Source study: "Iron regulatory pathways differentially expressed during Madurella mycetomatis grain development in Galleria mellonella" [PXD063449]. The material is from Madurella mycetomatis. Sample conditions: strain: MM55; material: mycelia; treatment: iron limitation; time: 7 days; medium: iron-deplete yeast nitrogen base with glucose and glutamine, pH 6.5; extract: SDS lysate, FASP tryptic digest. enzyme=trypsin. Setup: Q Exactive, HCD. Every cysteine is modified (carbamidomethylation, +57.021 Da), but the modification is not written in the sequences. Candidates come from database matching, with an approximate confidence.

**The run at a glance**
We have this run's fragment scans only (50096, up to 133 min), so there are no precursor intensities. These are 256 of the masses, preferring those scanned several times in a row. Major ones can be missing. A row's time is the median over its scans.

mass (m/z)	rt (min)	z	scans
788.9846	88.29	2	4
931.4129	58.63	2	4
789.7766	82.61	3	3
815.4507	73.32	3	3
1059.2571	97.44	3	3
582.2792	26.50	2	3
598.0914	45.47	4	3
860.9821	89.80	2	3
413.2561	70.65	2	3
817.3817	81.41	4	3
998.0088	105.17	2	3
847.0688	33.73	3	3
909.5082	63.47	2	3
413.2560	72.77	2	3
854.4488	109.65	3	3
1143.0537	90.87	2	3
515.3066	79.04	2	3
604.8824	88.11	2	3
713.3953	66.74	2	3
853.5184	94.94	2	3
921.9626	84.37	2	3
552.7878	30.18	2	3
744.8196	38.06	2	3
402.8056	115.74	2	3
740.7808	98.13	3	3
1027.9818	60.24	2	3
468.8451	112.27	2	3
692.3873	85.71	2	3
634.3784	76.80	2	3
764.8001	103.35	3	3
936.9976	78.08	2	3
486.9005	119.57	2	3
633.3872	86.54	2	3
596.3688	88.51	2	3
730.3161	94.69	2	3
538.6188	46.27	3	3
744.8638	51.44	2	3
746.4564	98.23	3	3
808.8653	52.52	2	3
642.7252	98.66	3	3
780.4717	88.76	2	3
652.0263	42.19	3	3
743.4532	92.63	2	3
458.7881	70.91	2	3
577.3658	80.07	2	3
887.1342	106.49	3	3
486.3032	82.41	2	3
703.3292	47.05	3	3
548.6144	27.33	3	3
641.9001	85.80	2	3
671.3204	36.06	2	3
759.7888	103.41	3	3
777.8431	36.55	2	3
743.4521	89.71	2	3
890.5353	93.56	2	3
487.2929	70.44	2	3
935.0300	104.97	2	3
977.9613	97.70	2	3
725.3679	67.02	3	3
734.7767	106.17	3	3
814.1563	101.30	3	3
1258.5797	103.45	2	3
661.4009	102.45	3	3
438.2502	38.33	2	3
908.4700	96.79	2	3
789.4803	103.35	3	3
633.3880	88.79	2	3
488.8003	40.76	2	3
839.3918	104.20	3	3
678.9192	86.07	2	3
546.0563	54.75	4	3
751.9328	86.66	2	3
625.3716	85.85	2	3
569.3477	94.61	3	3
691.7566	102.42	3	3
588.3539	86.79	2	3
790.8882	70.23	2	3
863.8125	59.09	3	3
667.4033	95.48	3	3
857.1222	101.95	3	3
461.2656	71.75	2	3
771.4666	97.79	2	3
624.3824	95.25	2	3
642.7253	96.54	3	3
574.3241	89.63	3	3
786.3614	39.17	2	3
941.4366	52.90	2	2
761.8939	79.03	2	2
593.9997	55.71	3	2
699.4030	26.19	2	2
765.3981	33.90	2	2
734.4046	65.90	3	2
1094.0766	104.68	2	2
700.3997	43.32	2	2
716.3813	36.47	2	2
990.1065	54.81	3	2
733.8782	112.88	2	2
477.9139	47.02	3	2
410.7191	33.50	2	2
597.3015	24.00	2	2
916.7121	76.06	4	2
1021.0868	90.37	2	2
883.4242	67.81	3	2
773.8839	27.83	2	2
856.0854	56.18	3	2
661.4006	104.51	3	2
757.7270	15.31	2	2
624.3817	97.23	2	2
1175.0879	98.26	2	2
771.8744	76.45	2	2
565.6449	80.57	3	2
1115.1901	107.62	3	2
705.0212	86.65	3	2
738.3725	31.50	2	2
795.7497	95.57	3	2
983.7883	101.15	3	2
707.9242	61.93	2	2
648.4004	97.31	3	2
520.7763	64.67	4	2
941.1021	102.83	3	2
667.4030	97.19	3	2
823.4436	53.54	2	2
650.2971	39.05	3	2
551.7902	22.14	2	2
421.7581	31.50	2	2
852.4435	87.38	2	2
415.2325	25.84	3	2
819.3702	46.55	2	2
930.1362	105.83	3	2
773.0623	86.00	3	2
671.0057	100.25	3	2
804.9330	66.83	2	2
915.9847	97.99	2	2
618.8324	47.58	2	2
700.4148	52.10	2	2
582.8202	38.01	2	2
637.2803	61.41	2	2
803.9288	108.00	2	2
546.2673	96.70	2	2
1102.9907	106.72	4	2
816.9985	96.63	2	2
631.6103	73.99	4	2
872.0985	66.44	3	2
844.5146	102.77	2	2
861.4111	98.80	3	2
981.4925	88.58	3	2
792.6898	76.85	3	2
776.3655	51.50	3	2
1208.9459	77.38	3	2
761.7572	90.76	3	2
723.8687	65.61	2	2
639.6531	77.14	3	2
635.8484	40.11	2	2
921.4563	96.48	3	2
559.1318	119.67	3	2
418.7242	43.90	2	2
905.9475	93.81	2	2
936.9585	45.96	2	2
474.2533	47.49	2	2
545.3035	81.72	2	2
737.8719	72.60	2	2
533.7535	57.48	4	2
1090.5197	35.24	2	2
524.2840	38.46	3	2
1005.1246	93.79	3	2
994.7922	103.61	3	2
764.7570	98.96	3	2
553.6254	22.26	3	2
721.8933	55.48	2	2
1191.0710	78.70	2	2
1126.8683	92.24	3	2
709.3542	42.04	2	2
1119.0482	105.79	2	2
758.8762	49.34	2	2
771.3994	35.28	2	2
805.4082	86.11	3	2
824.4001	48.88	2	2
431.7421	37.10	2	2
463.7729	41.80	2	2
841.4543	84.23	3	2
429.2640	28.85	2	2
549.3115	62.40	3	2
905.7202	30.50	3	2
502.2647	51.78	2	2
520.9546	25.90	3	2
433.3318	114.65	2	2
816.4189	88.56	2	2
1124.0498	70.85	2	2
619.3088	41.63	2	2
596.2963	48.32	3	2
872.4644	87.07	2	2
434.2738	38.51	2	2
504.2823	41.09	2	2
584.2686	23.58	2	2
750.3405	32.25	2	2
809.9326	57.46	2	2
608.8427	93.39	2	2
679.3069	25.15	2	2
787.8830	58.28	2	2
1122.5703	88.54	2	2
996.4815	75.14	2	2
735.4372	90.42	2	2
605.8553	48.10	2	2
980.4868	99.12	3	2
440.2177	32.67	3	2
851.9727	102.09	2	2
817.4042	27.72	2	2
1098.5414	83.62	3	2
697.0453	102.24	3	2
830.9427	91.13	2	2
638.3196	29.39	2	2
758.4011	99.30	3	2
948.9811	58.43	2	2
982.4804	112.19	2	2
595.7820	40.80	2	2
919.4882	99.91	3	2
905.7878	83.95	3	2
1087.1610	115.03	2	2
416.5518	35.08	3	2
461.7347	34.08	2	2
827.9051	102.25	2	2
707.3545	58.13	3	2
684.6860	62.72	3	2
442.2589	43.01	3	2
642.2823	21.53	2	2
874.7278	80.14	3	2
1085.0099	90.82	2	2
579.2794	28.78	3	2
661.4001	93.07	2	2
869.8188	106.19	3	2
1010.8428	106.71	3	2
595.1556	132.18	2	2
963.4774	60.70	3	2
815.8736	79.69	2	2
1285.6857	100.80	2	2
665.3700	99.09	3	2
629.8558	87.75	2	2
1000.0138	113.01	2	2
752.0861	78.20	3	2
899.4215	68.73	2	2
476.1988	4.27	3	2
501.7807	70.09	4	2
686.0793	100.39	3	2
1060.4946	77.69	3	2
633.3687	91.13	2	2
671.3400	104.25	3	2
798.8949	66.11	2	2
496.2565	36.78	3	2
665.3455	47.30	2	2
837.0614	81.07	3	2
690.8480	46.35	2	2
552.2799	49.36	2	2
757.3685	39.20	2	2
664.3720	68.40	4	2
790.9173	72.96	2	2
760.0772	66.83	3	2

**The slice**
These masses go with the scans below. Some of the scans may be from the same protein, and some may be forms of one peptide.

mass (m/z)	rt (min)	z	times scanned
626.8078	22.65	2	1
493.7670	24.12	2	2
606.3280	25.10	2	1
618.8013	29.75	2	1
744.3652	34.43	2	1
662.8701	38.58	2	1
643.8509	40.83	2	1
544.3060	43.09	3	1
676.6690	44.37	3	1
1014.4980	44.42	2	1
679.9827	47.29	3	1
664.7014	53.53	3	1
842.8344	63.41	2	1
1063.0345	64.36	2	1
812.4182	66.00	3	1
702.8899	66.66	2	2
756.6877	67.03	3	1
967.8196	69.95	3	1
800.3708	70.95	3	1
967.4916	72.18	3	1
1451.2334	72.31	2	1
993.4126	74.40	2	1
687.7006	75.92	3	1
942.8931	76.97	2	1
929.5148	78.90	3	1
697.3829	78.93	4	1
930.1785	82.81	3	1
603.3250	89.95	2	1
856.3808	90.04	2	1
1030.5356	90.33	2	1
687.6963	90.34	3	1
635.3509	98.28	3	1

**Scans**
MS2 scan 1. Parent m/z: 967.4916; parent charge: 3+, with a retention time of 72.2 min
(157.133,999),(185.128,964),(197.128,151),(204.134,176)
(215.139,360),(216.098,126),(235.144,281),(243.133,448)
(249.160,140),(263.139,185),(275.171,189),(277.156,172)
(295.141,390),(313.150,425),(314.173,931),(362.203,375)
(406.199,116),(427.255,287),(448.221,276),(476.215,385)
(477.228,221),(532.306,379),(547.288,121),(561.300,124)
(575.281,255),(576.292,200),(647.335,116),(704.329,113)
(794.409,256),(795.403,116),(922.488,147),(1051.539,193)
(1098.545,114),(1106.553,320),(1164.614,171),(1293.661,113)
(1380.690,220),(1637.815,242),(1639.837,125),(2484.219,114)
Matched peaks:
204.134 → y2 +GK
275.171 → y3 +A
362.203 → y4 +S
532.306 → y6 +GI
647.335 → y7 +D
794.409 → y8 +F
922.488 → y9 +K
1051.539 → y10 +E
1293.661 → y12 +EL
1380.690 → y13 +S
1637.815 → y15 +EQ
1106.553 → y20++
185.128 → b2 +AI
314.173 → b3 +E
427.255 → b4 +I
1164.614 → b10
157.133 → a2
197.128 → internal-VP
215.139 → internal-IE-CO
216.098 → internal-SQ
235.144 → internal-YV-CO
243.133 → internal-IE
249.160 → internal-IY-CO
263.139 → internal-YV
277.156 → internal-IY
295.141 → internal-PSQ-H2O
313.150 → internal-PSQ
406.199 → internal-EIY
448.221 → internal-KFDG
476.215 → internal-PSQY
575.281 → internal-PSQYV
704.329 → internal-PSQYVE
Possible identities:
1. AIEIYVPSQYVEQSELEKFDGISAGK (99%)

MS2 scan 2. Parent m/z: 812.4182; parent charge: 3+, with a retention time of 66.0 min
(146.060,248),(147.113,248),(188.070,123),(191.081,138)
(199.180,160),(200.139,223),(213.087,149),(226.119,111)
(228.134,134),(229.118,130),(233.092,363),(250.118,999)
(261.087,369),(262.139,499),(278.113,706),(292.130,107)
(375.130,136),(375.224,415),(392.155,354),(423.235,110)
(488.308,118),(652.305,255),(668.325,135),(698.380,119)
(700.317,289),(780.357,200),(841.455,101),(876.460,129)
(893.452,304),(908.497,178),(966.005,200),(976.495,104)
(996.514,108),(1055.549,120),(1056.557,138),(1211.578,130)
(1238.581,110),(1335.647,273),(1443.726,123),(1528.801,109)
Matched peaks:
147.113 → y1 +K
262.139 → y2 +D
375.224 → y3 +L
488.308 → y4 +I
876.460 → y8
908.497 → y17++
966.005 → y18++ +D
278.113 → b2 +NY
392.155 → b3 +N
261.087 → b2-NH3
375.130 → b3-NH3
250.118 → a2
200.139 → internal-NI-CO
228.134 → internal-NI
229.118 → internal-ID
Possible identities:
1. NYNIDANSIGRLEVGTETILDK (90%)
Probable second peptide in the scan: IIPDFM[Oxidation]LQGGDFTR (2+, m/z 813.40): y3 423.235, y6 652.305, y7 780.357, y8 893.452

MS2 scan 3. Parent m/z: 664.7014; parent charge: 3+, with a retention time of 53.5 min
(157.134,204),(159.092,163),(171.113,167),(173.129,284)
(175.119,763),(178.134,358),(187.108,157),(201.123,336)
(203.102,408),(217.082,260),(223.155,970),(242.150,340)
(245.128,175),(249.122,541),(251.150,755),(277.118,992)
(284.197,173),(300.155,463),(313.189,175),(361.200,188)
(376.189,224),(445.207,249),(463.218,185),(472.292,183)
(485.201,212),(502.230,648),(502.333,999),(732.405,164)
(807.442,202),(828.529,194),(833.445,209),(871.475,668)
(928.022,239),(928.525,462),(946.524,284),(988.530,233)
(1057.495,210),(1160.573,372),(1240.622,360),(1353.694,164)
Matched peaks:
175.119 → y1 +R
502.333 → y4 +TLI
988.530 → y8
1160.573 → y10 +GD
807.442 → y14++
871.475 → y15++ +Q
928.022 → y16++ +L
251.150 → b2 +HL
361.200 → b3-H2O
223.155 → a2
313.189 → internal-QLA
928.525 → y16++ M+1
Possible identities:
1. HLQLAIRGDEELDTLIR (90%)

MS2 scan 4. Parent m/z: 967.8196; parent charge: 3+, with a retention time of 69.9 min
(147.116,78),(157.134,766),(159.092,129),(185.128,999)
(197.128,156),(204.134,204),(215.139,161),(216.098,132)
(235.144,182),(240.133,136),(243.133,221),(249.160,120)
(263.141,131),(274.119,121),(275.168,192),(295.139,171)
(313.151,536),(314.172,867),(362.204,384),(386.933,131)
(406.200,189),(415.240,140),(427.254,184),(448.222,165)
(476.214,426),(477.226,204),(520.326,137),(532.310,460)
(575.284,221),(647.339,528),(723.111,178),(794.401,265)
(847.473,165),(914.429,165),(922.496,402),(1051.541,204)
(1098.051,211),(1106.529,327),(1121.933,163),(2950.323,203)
Matched peaks:
147.116 → y1 +K
204.134 → y2 +G
275.168 → y3 +A
362.204 → y4 +S
532.310 → y6 +GI
647.339 → y7 +D
794.401 → y8 +F
922.496 → y9 +K
1051.541 → y10 +E
1106.529 → y20++
185.128 → b2 +AI
314.172 → b3 +E
427.254 → b4 +I
157.134 → a2
197.128 → internal-VP
215.139 → internal-IE-CO
216.098 → internal-SQ
235.144 → internal-YV-CO
243.133 → internal-IE
263.141 → internal-YV
295.139 → internal-PSQ-H2O
313.151 → internal-PSQ
406.200 → internal-EIY
448.222 → internal-KFDG
476.214 → internal-PSQY
575.284 → internal-PSQYV
Possible identities:
1. AIEIYVPSQYVEQSELEKFDGISAGK with an M+1 precursor (75%)
2. AIEIYVPSQ[Deamidated]YVEQSELEKFDGISAGK (10%)
3. AIEIYVPSQYVEQ[Deamidated]SELEKFDGISAGK (5%)
Deamidation and a 13C precursor both add about 1 Da.

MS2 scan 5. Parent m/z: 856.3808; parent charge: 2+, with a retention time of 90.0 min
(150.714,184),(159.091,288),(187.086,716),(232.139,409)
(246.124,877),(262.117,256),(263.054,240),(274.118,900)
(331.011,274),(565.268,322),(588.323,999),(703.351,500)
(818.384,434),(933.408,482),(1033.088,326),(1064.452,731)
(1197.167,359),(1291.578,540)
Matched peaks:
232.139 → y2 +GR
588.323 → y5 +GWI
703.351 → y6 +D
818.384 → y7 +D
933.408 → y8 +D
1064.452 → y9 +M
1291.578 → y11 +NL
274.118 → b2 +SW
246.124 → a2
262.117 → internal-FN
159.091 → immonium W
Possible identities:
1. SWFNLMDDDGWIGR (99%)

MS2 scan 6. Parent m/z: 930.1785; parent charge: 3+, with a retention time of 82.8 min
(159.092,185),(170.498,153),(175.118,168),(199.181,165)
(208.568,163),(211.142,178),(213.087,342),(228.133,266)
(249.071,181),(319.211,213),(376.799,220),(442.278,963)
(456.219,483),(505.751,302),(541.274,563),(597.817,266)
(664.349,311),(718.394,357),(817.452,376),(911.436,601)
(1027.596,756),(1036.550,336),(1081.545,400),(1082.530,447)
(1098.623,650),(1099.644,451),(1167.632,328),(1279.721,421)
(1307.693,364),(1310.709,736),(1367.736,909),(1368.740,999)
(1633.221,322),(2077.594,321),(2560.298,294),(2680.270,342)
Matched peaks:
175.118 → y1 +R
442.278 → y4 +PGL
718.394 → y6 +FE
817.452 → y7 +V
1027.596 → y9 +PI
1098.623 → y10 +A
1310.709 → y12 +PD
1367.736 → y13 +G
911.436 → b11
456.219 → b11++
505.751 → b12++ +V
1081.545 → b13 +A
541.274 → b13++
597.817 → b14++ +L
1307.693 → b15 +L
1279.721 → a15
211.142 → internal-PI
213.087 → internal-PD
228.133 → internal-GAV
1368.740 → y13 M+1
Possible identities:
1. GN[Deamidated]ARPTGGAGAVALLIGPDAPIVFEPGLR with an M+1 precursor (90%)

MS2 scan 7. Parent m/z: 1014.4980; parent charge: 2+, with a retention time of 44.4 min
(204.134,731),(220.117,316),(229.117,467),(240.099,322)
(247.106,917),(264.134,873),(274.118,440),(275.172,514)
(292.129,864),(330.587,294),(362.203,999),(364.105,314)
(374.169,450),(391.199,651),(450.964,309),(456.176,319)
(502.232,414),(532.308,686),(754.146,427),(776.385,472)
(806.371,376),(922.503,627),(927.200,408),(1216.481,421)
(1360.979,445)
Against scan 1, this peptide measures about 872.47 Da lighter. The peaks in common include that scan's y2, y3, y4, y6 and y9.
Matched peaks:
204.134 → y2 +GK
275.172 → y3 +A
362.203 → y4 +S
532.308 → y6 +GI
922.503 → y9 +KFD
292.129 → b2 +QY
391.199 → b3 +V
274.118 → b2-H2O
374.169 → b3-NH3
502.232 → b4-H2O
264.134 → a2
229.117 → internal-VE
Possible identities:
1. QYVEQSELEKFDGISAGK (90%)

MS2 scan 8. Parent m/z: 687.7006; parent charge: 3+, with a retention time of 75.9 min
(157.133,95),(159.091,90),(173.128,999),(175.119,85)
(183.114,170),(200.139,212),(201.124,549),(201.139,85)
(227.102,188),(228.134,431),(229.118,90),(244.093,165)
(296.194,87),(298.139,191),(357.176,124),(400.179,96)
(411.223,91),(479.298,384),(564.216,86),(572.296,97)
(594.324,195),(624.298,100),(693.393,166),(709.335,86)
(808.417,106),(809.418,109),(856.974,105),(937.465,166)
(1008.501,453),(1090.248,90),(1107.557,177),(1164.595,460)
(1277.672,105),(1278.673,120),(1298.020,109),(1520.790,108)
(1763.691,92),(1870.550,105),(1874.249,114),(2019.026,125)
Matched peaks:
479.298 → y4
594.324 → y5 +D
693.393 → y6 +V
808.417 → y7 +D
937.465 → y8 +E
1008.501 → y9 +A
1107.557 → y10 +V
1164.595 → y11 +G
1277.672 → y12 +L
201.124 → b2 +SL
183.114 → b2-H2O
296.194 → b3-H2O
411.223 → b4-NH3
173.128 → a2
200.139 → internal-IN-CO
228.134 → internal-IN
244.093 → internal-GDA
357.176 → internal-IGDA
809.418 → y7 M+1
1278.673 → y12 M+1
Possible identities:
1. SLINIGDALGVAEDVDGFKK (99%)

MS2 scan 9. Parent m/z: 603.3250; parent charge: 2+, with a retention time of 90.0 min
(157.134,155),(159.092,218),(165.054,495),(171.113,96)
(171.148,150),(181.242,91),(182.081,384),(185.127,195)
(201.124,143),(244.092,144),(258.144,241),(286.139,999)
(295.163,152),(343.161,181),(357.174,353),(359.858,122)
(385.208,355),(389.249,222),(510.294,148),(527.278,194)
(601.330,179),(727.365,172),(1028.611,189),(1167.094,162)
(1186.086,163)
Matched peaks:
182.081 → y1 +Y
295.163 → y2 +L
286.139 → b3 +DGI
385.208 → b4 +V
727.365 → b8
258.144 → a3
244.092 → internal-AGD
343.161 → internal-VAGD
357.174 → internal-AGDI
Possible identities:
1. DGIVVAGDIALY (90%)

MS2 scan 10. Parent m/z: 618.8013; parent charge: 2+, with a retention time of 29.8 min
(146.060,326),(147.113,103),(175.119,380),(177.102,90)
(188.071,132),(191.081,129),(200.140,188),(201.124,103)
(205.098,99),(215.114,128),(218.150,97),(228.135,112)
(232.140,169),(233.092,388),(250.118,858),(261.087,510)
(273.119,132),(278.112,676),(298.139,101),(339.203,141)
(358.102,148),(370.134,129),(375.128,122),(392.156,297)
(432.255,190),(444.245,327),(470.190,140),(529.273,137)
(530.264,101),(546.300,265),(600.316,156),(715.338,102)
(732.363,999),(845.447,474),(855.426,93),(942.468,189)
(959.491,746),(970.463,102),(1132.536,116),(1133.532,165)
Matched peaks:
175.119 → y1 +R
232.140 → y2 +G
432.255 → y4 +SI
546.300 → y5 +N
732.363 → y7 +DA
845.447 → y8 +I
959.491 → y9 +N
278.112 → b2 +NY
392.156 → b3 +N
215.114 → y2-NH3
529.273 → y5-NH3
600.316 → y6-NH3
715.338 → y7-NH3
942.468 → y9-NH3
261.087 → b2-NH3
375.128 → b3-NH3
250.118 → a2
200.140 → internal-NI-CO
201.124 → internal-SI
228.135 → internal-NI
273.119 → internal-ANS
Possible identities:
1. NYNIDANSIGR (99%)

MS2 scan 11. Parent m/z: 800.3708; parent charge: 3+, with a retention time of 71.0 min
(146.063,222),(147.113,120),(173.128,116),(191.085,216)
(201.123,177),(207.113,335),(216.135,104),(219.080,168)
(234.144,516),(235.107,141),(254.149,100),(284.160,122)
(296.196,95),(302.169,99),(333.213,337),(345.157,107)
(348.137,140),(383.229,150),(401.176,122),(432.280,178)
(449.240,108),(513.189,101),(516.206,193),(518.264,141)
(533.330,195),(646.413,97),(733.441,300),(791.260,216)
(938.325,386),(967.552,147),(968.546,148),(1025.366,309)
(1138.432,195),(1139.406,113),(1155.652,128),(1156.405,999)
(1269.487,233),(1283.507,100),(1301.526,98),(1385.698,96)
Matched peaks:
147.113 → y1 +K
234.144 → y2 +S
333.213 → y3 +V
432.280 → y4 +V
533.330 → y5 +T
646.413 → y6 +L
733.441 → y7 +S
967.552 → y9 +SF
219.080 → b2 +MS
1156.405 → b9
1269.487 → b10 +I
216.135 → y2-H2O
348.137 → b3-H2O
191.085 → a2
173.128 → internal-SL-CO
201.123 → internal-SL
207.113 → internal-SF-CO
235.107 → internal-SF
284.160 → internal-SLT-H2O
302.169 → internal-SLT
401.176 → internal-DRE
449.240 → internal-FSLT
516.206 → internal-DDRE
Possible identities:
1. MSFCDDREDIYSFSLTVVSK (99%)

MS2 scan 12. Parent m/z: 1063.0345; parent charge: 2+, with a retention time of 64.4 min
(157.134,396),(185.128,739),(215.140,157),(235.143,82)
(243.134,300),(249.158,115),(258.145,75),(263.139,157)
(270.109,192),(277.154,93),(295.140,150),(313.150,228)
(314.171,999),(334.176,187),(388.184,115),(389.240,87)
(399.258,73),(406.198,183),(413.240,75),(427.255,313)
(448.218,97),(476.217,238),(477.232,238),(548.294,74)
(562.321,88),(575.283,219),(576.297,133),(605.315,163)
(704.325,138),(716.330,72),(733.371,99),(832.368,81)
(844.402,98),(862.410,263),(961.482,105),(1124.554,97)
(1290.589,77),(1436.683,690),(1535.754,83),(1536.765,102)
Relative to scan 1, the neutral mass is about 775.40 Da lighter. The peaks in common include that scan's b2, b3 and b4. Shifted by that mass: scan 1's y15 to 862.410 (y7 here).
Matched peaks:
389.240 → y3 +LEK
605.315 → y5 +SE
733.371 → y6 +Q
862.410 → y7 +E
961.482 → y8 +V
1124.554 → y9 +Y
1436.683 → y12 +PSQ
1535.754 → y13 +V
185.128 → b2 +AI
314.171 → b3 +E
427.255 → b4 +I
258.145 → y2-H2O
844.402 → y7-H2O
157.134 → a2
399.258 → a4
215.140 → internal-IE-CO
235.143 → internal-YV-CO
243.134 → internal-IE
249.158 → internal-IY-CO
263.139 → internal-YV
277.154 → internal-IY
295.140 → internal-PSQ-H2O
313.150 → internal-PSQ
388.184 → internal-EIY-H2O
406.198 → internal-EIY
476.217 → internal-PSQY
575.283 → internal-PSQYV
704.325 → internal-PSQYVE
1536.765 → y13 M+1
Possible identities:
1. AIEIYVPSQYVEQSELEK (99%)

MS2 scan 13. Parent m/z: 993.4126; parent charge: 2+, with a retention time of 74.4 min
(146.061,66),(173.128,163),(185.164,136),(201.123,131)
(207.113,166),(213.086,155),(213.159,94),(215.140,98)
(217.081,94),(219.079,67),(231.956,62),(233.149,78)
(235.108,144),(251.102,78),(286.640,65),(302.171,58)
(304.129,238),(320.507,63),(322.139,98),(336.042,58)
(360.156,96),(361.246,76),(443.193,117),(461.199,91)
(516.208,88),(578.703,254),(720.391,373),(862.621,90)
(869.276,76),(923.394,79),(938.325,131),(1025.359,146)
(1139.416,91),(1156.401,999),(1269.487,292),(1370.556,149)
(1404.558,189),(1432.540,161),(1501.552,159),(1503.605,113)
Against scan 11, the neutral mass is about 413.28 Da lighter. The peaks in common include that scan's b2, b9 and b10.
Matched peaks:
233.149 → y2 +LT
219.079 → b2 +MS
1156.401 → b9
578.703 → b9++
1269.487 → b10 +I
1432.540 → b11 +Y
215.140 → y2-H2O
302.171 → y3-H2O
1404.558 → a11
304.129 → internal-SFS-H2O
322.139 → internal-SFS
Possible identities:
1. MSFCDDREDIYSFSLT (80%)

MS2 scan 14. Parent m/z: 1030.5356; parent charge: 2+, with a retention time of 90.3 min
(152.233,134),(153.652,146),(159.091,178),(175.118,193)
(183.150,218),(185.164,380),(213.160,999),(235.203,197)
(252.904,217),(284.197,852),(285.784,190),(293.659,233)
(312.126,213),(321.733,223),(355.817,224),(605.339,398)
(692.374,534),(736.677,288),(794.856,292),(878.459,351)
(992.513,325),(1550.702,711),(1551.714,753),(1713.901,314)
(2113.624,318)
Matched peaks:
175.118 → y1 +R
605.339 → y5
692.374 → y6 +S
878.459 → y7 +W
1550.702 → y13
213.160 → b2 +VL
284.197 → b3 +A
185.164 → a2
159.091 → immonium W
1551.714 → y13 M+1
Possible identities:
1. VLALLGDEEELWSPYGLR (90%)

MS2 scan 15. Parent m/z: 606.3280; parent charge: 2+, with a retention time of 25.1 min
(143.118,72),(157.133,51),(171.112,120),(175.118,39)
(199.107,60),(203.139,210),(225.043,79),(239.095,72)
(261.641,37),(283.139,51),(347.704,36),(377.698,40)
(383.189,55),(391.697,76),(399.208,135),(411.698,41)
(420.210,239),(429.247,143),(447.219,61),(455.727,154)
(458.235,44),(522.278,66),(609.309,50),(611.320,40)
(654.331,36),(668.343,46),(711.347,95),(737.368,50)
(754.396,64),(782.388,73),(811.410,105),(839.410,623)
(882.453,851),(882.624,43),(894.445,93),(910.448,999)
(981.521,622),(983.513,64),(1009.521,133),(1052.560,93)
Matched peaks:
203.139 → y2 +AL
399.208 → b4
654.331 → b7 +PTG
711.347 → b8 +G
782.388 → b9 +A
391.697 → b9++
839.410 → b10 +G
420.210 → b10++
910.448 → b11 +A
455.727 → b11++
1009.521 → b12 +V
383.189 → b9-NH3++
411.698 → b10-NH3++
447.219 → b11-NH3++
754.396 → a9
882.453 → a11
981.521 → a12
143.118 → internal-AV-CO
171.112 → internal-AV
199.107 → internal-PT
Possible identities:
1. GNARPTGGAGAVAL (99%)

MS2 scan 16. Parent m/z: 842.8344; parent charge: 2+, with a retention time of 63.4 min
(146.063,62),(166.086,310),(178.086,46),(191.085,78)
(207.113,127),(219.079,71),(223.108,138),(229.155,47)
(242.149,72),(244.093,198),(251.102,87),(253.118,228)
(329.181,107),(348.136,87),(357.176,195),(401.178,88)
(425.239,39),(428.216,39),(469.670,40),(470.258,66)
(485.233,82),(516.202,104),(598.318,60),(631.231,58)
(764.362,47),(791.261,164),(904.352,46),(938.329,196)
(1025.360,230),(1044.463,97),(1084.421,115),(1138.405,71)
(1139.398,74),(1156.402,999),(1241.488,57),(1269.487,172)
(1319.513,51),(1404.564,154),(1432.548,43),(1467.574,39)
Against scan 11, this peptide measures about 714.44 Da lighter. Recurring here: that scan's b2, b9 and b10. Shifted by that mass: that scan's y9 to 253.118 (y2 here).
Matched peaks:
166.086 → y1 +F
253.118 → y2 +S
1044.463 → y8
1319.513 → y10 +CD
219.079 → b2 +MS
1156.402 → b9
1269.487 → b10 +I
1432.548 → b11 +Y
348.136 → b3-H2O
191.085 → a2
1241.488 → a10
223.108 → internal-YS-CO
251.102 → internal-YS
401.178 → internal-DRE
516.202 → internal-DDRE
Possible identities:
1. MSFCDDREDIYSF (99%)

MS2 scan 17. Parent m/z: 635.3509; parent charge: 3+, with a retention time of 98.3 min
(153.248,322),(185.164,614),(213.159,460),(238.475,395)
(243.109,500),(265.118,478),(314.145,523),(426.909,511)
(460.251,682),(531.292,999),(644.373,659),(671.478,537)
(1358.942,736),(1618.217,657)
Matched peaks:
460.251 → y5
531.292 → y6 +A
644.373 → y7 +L
213.159 → b2 +VL
185.164 → a2
243.109 → internal-AGN
314.145 → internal-AGNA
Possible identities:
1. VLEYLTAEVLELAGNAAK (60%)

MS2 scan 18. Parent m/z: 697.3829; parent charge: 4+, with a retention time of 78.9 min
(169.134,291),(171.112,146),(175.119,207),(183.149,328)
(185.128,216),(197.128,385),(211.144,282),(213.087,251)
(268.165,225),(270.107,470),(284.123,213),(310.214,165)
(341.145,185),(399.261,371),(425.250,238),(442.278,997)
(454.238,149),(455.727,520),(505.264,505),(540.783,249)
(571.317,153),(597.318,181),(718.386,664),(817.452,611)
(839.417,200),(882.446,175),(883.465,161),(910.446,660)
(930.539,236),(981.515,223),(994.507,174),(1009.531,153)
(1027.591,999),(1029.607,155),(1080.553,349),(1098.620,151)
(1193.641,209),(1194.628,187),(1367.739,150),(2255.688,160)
Against scan 15, the neutral mass is about 1574.86 Da heavier. Recurring here: scan 15's b10, b11, b11++ and b12.
Matched peaks:
175.119 → y1 +R
442.278 → y4 +PGL
571.317 → y5 +E
718.386 → y6 +F
817.452 → y7 +V
930.539 → y8 +I
1027.591 → y9 +P
1098.620 → y10 +A
1367.739 → y13 +GPD
597.318 → b6
839.417 → b10
910.446 → b11 +A
455.727 → b11++
1009.531 → b12 +V
505.264 → b12++
1080.553 → b13 +A
540.783 → b13++
1193.641 → b14 +L
425.250 → y4-NH3
1029.607 → y21-H2O++
171.112 → internal-AV
183.149 → internal-PI-CO
185.128 → internal-AL
211.144 → internal-PI
213.087 → internal-PD
268.165 → internal-IGP
270.107 → internal-GPD
284.123 → internal-PDA
310.214 → internal-PIV
341.145 → internal-GPDA
Possible identities:
1. GNARPTGGAGAVALLIGPDAPIVFEPGLR (90%)

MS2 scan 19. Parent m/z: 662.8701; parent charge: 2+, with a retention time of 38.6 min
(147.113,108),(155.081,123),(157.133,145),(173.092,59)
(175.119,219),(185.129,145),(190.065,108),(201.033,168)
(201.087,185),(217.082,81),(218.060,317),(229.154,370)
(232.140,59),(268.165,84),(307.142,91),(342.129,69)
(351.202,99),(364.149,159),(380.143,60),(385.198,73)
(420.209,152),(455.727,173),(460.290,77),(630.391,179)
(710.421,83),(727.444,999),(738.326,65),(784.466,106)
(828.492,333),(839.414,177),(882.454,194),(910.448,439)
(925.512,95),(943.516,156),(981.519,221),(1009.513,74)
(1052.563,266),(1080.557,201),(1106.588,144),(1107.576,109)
Compared with scan 15, this peptide measures about 113.08 Da heavier. The peaks in common include scan 15's b10, b10++, b11, b11++ and b12.
Matched peaks:
839.414 → b10
420.209 → b10++
910.448 → b11 +A
455.727 → b11++
1009.513 → b12 +V
1080.557 → b13 +A
882.454 → a11
981.519 → a12
1052.563 → a13
Possible identities:
1. GNARPTGGAGAVALL (65%)

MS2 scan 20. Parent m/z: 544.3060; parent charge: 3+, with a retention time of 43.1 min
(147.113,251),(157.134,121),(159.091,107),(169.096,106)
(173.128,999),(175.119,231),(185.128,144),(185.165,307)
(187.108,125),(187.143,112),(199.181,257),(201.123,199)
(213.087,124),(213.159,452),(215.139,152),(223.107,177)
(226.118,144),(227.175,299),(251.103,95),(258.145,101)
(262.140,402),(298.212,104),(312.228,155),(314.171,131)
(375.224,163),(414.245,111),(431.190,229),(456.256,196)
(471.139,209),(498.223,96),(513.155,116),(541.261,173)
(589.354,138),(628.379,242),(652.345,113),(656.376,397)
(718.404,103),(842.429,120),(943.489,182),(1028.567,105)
Relative to scan 2, this peptide measures about 804.34 Da lighter. Recurring here: that scan's y1, y2 and y3.
Matched peaks:
147.113 → y1 +K
262.140 → y2 +D
375.224 → y3 +L
589.354 → y5 +TI
718.404 → y6 +E
201.123 → b2 +SI
258.145 → b3 +G
414.245 → b4 +R
656.376 → b6 +LE
173.128 → a2
628.379 → a6
456.256 → internal-GRLE
Possible identities:
1. SIGRLEVGTETILDK (99%)

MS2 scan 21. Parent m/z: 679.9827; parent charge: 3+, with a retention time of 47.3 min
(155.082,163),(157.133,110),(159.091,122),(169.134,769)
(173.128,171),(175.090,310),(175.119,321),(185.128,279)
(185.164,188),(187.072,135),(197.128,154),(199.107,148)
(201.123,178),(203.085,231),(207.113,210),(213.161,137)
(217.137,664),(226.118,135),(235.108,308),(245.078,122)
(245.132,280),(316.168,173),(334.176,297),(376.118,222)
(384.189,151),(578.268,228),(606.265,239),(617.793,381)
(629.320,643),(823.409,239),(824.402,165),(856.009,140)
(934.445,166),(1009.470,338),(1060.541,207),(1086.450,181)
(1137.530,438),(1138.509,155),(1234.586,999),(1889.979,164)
Matched peaks:
629.320 → y5
823.409 → y7 +GH
1009.470 → y9 +GE
1137.530 → y11 +GA
1234.586 → y12 +P
617.793 → y12++
245.132 → b2 +IM
316.168 → b3 +A
934.445 → y8-H2O
217.137 → a2
155.082 → internal-PG
175.090 → internal-MA-CO
187.072 → internal-GE
203.085 → internal-MA
226.118 → internal-PGA
245.078 → internal-ED
376.118 → internal-MED
Possible identities:
1. IMAMEDLPGAGEGHPRDEL (90%)

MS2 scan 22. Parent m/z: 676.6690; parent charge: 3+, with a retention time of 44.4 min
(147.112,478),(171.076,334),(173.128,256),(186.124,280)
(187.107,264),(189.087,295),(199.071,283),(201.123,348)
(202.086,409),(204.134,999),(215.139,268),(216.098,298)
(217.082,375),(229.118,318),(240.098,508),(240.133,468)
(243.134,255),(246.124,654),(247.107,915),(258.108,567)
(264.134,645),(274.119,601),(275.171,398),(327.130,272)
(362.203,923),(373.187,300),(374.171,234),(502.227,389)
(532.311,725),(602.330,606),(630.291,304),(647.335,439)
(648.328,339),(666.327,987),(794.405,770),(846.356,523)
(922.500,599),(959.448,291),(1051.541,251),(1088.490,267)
Same neutral mass as scan 7, at another charge and at about the same time. Recurring here: scan 7's y2, y3, y4, y6 and y9.
Matched peaks:
147.112 → y1 +K
204.134 → y2 +G
275.171 → y3 +A
362.203 → y4 +S
532.311 → y6 +GI
647.335 → y7 +D
794.405 → y8 +F
922.500 → y9 +K
1051.541 → y10 +E
186.124 → y2-H2O
187.107 → y2-NH3
274.119 → b2-H2O
373.187 → b3-H2O
374.171 → b3-NH3
502.227 → b4-H2O
630.291 → b5-H2O
846.356 → b7-H2O
959.448 → b8-H2O
1088.490 → b9-H2O
264.134 → a2
173.128 → internal-IS-CO
189.087 → internal-SE-CO
199.071 → internal-SE-H2O
201.123 → internal-IS
215.139 → internal-EL-CO
216.098 → internal-QS
217.082 → internal-SE
229.118 → internal-VE
240.098 → internal-EQ-H2O
243.134 → internal-EL
258.108 → internal-EQ
Possible identities:
1. QYVEQSELEKFDGISAGK (99%)

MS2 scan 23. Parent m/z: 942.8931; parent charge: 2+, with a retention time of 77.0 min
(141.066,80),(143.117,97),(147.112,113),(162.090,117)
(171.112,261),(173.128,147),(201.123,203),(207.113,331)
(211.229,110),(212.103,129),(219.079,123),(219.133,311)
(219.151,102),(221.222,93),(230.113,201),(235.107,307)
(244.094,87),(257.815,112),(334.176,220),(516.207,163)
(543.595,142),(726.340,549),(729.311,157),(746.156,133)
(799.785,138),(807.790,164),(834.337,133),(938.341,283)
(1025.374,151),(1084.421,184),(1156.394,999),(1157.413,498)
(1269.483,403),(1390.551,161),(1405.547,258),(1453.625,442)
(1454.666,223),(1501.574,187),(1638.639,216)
Compared with scan 16, the neutral mass is about 200.12 Da heavier. Recurring here: that scan's b2, b9 and b10.
Matched peaks:
219.133 → y2 +SL
219.079 → b2 +MS
1156.394 → b9
1269.483 → b10 +I
201.123 → y2-H2O
1501.574 → b12-H2O
516.207 → internal-DDRE
Possible identities:
1. MSFCDDREDIYSFSL (85%)

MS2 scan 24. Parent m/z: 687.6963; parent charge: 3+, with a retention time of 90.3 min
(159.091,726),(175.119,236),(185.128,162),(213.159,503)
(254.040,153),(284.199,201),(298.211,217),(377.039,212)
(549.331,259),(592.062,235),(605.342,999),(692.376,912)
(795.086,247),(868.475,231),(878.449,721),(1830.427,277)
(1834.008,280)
Matched peaks:
175.119 → y1 +R
605.342 → y5
692.376 → y6 +S
878.449 → y7 +W
213.159 → b2 +VL
284.199 → b3 +A
185.128 → internal-LA
298.211 → internal-LAL
159.091 → immonium W
Possible identities:
1. VLALLGDEEELWSPYGLR with an M+1 precursor (90%)

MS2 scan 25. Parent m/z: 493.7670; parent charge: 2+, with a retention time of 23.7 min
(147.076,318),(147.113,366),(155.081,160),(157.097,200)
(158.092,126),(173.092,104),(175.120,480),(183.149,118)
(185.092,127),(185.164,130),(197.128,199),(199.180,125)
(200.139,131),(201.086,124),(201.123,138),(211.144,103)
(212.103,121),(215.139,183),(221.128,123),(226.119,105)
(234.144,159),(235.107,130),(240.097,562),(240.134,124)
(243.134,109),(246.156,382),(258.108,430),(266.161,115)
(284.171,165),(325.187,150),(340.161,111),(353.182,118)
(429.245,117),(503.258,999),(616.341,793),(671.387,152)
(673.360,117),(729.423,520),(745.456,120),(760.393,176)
Matched peaks:
175.120 → y1 +R
246.156 → y2 +A
503.258 → y5 +GAE
616.341 → y6 +L
729.423 → y7 +I
429.245 → y8++ +Q
258.108 → b2 +EQ
158.092 → y1-NH3
240.097 → b2-H2O
353.182 → b3-H2O
173.092 → internal-AE-CO
201.086 → internal-AE
Possible identities:
1. EQILGAEAR (99%)

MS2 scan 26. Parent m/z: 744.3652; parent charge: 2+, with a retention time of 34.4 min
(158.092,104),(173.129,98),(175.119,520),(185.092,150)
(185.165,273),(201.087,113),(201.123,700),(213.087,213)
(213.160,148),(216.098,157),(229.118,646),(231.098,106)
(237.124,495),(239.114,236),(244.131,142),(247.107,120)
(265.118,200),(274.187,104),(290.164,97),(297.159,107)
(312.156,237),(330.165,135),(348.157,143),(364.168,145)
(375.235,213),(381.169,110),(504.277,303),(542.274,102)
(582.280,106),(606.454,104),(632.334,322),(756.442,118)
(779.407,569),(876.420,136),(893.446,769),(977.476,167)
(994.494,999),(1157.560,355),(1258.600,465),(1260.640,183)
Matched peaks:
175.119 → y1 +R
274.187 → y2 +V
375.235 → y3 +T
504.277 → y4 +E
632.334 → y5 +Q
779.407 → y6 +F
893.446 → y7 +N
994.494 → y8 +T
1157.560 → y9 +Y
1258.600 → y10 +T
229.118 → b2 +VE
330.165 → b3 +T
158.092 → y1-NH3
876.420 → y7-NH3
977.476 → y8-NH3
312.156 → b3-H2O
201.123 → a2
213.087 → internal-ET-H2O
216.098 → internal-TN
231.098 → internal-ET
237.124 → internal-TY-CO
247.107 → internal-TY-H2O
265.118 → internal-TY
Possible identities:
1. VETYTNFQETVR with an M+1 precursor (99%)

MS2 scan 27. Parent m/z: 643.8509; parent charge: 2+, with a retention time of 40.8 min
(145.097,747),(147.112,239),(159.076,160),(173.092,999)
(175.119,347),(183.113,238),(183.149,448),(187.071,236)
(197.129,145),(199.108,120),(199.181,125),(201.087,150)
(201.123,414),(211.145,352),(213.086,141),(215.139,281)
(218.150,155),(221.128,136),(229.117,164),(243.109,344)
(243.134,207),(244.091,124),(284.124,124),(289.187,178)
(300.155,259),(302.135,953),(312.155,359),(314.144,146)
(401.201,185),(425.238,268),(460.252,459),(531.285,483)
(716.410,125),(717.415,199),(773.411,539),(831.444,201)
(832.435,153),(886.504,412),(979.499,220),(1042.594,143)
Matched peaks:
147.112 → y1 +K
218.150 → y2 +A
289.187 → y3 +A
460.252 → y5 +GN
531.285 → y6 +A
773.411 → y8 +EL
886.504 → y9 +L
173.092 → b2 +TA
302.135 → b3 +E
401.201 → b4 +V
201.123 → y2-NH3
284.124 → b3-H2O
145.097 → a2
201.087 → internal-AE
215.139 → internal-LE-CO
229.117 → internal-EV
243.109 → internal-AGN
243.134 → internal-LE
300.155 → internal-AEV
314.144 → internal-AGNA
Possible identities:
1. TAEVLELAGNAAK (99%)

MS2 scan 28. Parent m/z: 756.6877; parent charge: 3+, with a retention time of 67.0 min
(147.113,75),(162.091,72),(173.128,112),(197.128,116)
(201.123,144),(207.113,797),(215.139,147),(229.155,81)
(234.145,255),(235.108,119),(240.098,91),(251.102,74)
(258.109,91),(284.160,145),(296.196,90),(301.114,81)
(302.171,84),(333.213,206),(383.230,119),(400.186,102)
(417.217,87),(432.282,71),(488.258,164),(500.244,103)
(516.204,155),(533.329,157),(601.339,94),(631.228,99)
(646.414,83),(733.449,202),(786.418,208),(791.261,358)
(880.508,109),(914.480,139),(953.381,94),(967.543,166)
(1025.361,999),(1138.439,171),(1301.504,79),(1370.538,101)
Against scan 11, this peptide measures about 131.05 Da lighter. Shared peaks include scan 11's y1, y2, y3, y4, y5, y6, y7 and y9. Moved by the same mass: scan 11's b9 to 1025.361 (b8 here), b10 to 1138.439 (b9 here).
Matched peaks:
147.113 → y1 +K
234.145 → y2 +S
333.213 → y3 +V
432.282 → y4 +V
533.329 → y5 +T
646.414 → y6 +L
733.449 → y7 +S
880.508 → y8 +F
967.543 → y9 +S
235.108 → b2 +SF
1025.361 → b8
1138.439 → b9 +I
1301.504 → b10 +Y
1370.538 → b11-H2O
207.113 → a2
173.128 → internal-SL-CO
197.128 → internal-LT-H2O
201.123 → internal-SL
215.139 → internal-LT
251.102 → internal-YS
284.160 → internal-SLT-H2O
302.171 → internal-SLT
516.204 → internal-DDRE
Possible identities:
1. SFCDDREDIYSFSLTVVSK (99%)

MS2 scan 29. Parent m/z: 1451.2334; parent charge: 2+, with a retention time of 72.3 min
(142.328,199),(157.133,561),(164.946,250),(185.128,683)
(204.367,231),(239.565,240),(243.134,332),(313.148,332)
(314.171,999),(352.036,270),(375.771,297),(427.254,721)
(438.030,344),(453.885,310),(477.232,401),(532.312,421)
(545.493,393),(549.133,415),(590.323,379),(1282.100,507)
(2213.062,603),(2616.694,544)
Matched peaks:
532.312 → y6
185.128 → b2 +AI
314.171 → b3 +E
427.254 → b4 +I
590.323 → b5 +Y
157.133 → a2
313.148 → internal-PSQ
Possible identities:
1. AIEIYVPSQYVEQSELEKFDGISAGK with an M+1 precursor (50%)

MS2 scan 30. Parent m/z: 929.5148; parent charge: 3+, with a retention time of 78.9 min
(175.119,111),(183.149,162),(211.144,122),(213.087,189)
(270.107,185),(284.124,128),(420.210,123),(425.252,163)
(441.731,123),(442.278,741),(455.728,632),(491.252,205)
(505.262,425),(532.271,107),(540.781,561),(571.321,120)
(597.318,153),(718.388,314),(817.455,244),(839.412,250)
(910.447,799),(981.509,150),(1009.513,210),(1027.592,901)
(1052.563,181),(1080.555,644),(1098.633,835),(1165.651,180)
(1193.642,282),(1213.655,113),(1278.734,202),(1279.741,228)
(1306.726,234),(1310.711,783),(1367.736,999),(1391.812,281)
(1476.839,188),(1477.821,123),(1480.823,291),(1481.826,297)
Same neutral mass as scan 18, at another charge and at about the same time. The peaks in common include that scan's y1, y4, y5, y6, y7, y9, y10 and y13.
Matched peaks:
175.119 → y1 +R
442.278 → y4 +PGL
571.321 → y5 +E
718.388 → y6 +F
817.455 → y7 +V
1027.592 → y9 +PI
1098.633 → y10 +A
1213.655 → y11 +D
1310.711 → y12 +P
1367.736 → y13 +G
1480.823 → y14 +I
597.318 → b6
839.412 → b10
420.210 → b10++
910.447 → b11 +A
455.728 → b11++
1009.513 → b12 +V
505.262 → b12++
1080.555 → b13 +A
540.781 → b13++
1193.642 → b14 +L
1306.726 → b15 +L
1476.839 → b17 +IG
425.252 → y4-NH3
532.271 → b13-NH3++
1052.563 → a13
1165.651 → a14
1278.734 → a15
183.149 → internal-PI-CO
211.144 → internal-PI
213.087 → internal-PD
270.107 → internal-GPD
284.124 → internal-PDA
1279.741 → a15 M+1
1481.826 → y14 M+1
Possible identities:
1. GNARPTGGAGAVALLIGPDAPIVFEPGLR (99%)

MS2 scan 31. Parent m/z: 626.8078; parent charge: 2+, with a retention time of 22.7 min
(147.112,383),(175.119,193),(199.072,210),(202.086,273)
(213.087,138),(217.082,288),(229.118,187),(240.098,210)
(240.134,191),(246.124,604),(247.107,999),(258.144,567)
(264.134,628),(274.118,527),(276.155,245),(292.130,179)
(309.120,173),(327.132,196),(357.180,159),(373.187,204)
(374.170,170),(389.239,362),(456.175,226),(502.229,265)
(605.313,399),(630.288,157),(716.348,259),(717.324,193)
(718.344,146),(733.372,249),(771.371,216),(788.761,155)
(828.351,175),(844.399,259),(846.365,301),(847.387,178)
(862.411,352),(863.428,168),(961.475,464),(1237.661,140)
Against scan 12, this peptide measures about 872.45 Da lighter. Recurring here: scan 12's y3, y5, y6, y7 and y8.
Matched peaks:
147.112 → y1 +K
276.155 → y2 +E
389.239 → y3 +L
605.313 → y5 +SE
733.372 → y6 +Q
862.411 → y7 +E
961.475 → y8 +V
292.130 → b2 +QY
258.144 → y2-H2O
716.348 → y6-NH3
844.399 → y7-H2O
274.118 → b2-H2O
373.187 → b3-H2O
374.170 → b3-NH3
502.229 → b4-H2O
630.288 → b5-H2O
717.324 → b6-H2O
846.365 → b7-H2O
264.134 → a2
199.072 → internal-SE-H2O
217.082 → internal-SE
229.118 → internal-VE
Possible identities:
1. QYVEQSELEK (99%)

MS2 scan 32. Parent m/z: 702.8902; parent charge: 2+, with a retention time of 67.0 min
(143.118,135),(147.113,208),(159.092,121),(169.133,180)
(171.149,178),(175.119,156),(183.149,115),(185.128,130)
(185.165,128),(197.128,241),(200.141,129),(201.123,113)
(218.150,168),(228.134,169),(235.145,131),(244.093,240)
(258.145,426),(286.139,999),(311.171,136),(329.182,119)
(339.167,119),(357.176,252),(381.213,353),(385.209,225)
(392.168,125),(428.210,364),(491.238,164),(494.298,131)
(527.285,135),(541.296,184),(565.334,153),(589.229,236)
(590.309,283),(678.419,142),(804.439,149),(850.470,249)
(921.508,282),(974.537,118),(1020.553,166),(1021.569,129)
Against scan 9, the neutral mass is about 199.13 Da heavier. The peaks in common include that scan's b3 and b4. Moved by the same mass: that scan's y1 to 381.213 (y3 here), y2 to 494.298 (y4 here).
Matched peaks:
147.113 → y1 +K
218.150 → y2 +A
381.213 → y3 +Y
494.298 → y4 +L
565.334 → y5 +A
678.419 → y6 +I
850.470 → y8 +GD
921.508 → y9 +A
286.139 → b3 +DGI
385.209 → b4 +V
200.141 → y2-H2O
201.123 → y2-NH3
258.145 → a3
185.128 → internal-IA
228.134 → internal-VAG
Possible identities:
1. DGIVVAGDIALYAK (99%)
Probable second peptide in the scan: ENINIEFTDPQTIVVCGR (3+, m/z 702.34): y1 175.119, b2 244.093, b3 357.176, y3 392.168, y4 491.238, y5 590.309, y7 804.439

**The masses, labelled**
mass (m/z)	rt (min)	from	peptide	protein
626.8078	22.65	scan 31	QYVEQSELEK	Hydroxymethylglutaryl-CoA synthase (A0A175W068)
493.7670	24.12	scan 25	EQILGAEAR	Mannosyl-oligosaccharide glucosidase (A0A175VV56)
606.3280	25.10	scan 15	GNARPTGGAGAVAL	Hydroxymethylglutaryl-CoA synthase (A0A175W068)
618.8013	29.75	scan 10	NYNIDANSIGR	Hydroxymethylglutaryl-CoA synthase (A0A175W068)
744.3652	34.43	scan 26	VETYTNFQETVR with an M+1 precursor	Mannosyl-oligosaccharide glucosidase (A0A175VV56)
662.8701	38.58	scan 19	GNARPTGGAGAVALL (uncertain)	Hydroxymethylglutaryl-CoA synthase (A0A175W068), if the peptide is right
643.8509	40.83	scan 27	TAEVLELAGNAAK	Histone H2A (A0A175VVP8)
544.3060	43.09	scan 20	SIGRLEVGTETILDK	Hydroxymethylglutaryl-CoA synthase (A0A175W068)
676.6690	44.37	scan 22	QYVEQSELEKFDGISAGK	Hydroxymethylglutaryl-CoA synthase (A0A175W068)
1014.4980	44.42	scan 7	QYVEQSELEKFDGISAGK	Hydroxymethylglutaryl-CoA synthase (A0A175W068)
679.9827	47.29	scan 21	IMAMEDLPGAGEGHPRDEL	Mannosyl-oligosaccharide glucosidase (A0A175VV56)
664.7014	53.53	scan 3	HLQLAIRGDEELDTLIR	Histone H2A (A0A175VVP8)
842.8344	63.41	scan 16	MSFCDDREDIYSF	Hydroxymethylglutaryl-CoA synthase (A0A175W068)
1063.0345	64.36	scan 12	AIEIYVPSQYVEQSELEK	Hydroxymethylglutaryl-CoA synthase (A0A175W068)
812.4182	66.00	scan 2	NYNIDANSIGRLEVGTETILDK	Hydroxymethylglutaryl-CoA synthase (A0A175W068)
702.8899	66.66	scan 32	DGIVVAGDIALYAK	Hydroxymethylglutaryl-CoA synthase (A0A175W068)
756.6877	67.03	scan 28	SFCDDREDIYSFSLTVVSK	Hydroxymethylglutaryl-CoA synthase (A0A175W068)
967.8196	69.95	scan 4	AIEIYVPSQYVEQSELEKFDGISAGK with an M+1 precursor (uncertain)	Hydroxymethylglutaryl-CoA synthase (A0A175W068)
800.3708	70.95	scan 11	MSFCDDREDIYSFSLTVVSK	Hydroxymethylglutaryl-CoA synthase (A0A175W068)
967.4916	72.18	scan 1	AIEIYVPSQYVEQSELEKFDGISAGK	Hydroxymethylglutaryl-CoA synthase (A0A175W068)
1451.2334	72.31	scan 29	AIEIYVPSQYVEQSELEKFDGISAGK with an M+1 precursor (uncertain)	Hydroxymethylglutaryl-CoA synthase (A0A175W068), if the peptide is right
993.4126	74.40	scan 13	MSFCDDREDIYSFSLT (uncertain)	Hydroxymethylglutaryl-CoA synthase (A0A175W068), if the peptide is right
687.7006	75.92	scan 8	SLINIGDALGVAEDVDGFKK	Mannosyl-oligosaccharide glucosidase (A0A175VV56)
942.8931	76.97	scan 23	MSFCDDREDIYSFSL	Hydroxymethylglutaryl-CoA synthase (A0A175W068)
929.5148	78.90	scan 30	GNARPTGGAGAVALLIGPDAPIVFEPGLR	Hydroxymethylglutaryl-CoA synthase (A0A175W068)
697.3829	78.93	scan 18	GNARPTGGAGAVALLIGPDAPIVFEPGLR	Hydroxymethylglutaryl-CoA synthase (A0A175W068)
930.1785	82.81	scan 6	GN[Deamidated]ARPTGGAGAVALLIGPDAPIVFEPGLR with an M+1 precursor	Hydroxymethylglutaryl-CoA synthase (A0A175W068)
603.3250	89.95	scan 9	DGIVVAGDIALY	Hydroxymethylglutaryl-CoA synthase (A0A175W068)
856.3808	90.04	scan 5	SWFNLMDDDGWIGR	Mannosyl-oligosaccharide glucosidase (A0A175VV56)
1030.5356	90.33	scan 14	VLALLGDEEELWSPYGLR	Mannosyl-oligosaccharide glucosidase (A0A175VV56)
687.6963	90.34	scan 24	VLALLGDEEELWSPYGLR with an M+1 precursor	Mannosyl-oligosaccharide glucosidase (A0A175VV56)
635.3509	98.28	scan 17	VLEYLTAEVLELAGNAAK (uncertain)	Histone H2A (A0A175VVP8), if the peptide is right

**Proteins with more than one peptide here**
- Scans 1, 2, 4, 6, 7, 9, 10, 11, 12, 15, 16, 18, 20, 22, 23, 28, 30, 31 and 32: 15 peptides of Hydroxymethylglutaryl-CoA synthase (MMYC01_206397, A0A175W068). These scans cover residues 12-37, 47-66, 70-91 and 141-183 of its 462 residues. Scans 13, 19 and 29 may belong here too.
- Scans 3 and 27: 2 peptides of Histone H2A (MMYC01_208427, A0A175VVP8). These scans cover residues 73-85 and 96-112 of its 143 residues. Scan 17 may belong here too.
- Scans 5, 8, 14, 21, 24, 25 and 26: 6 peptides of Mannosyl-oligosaccharide glucosidase (MMYC01_208999, A0A175VV56). These scans cover residues 78-89, 446-468, 613-632, 693-710 and 808-826 of its 826 residues.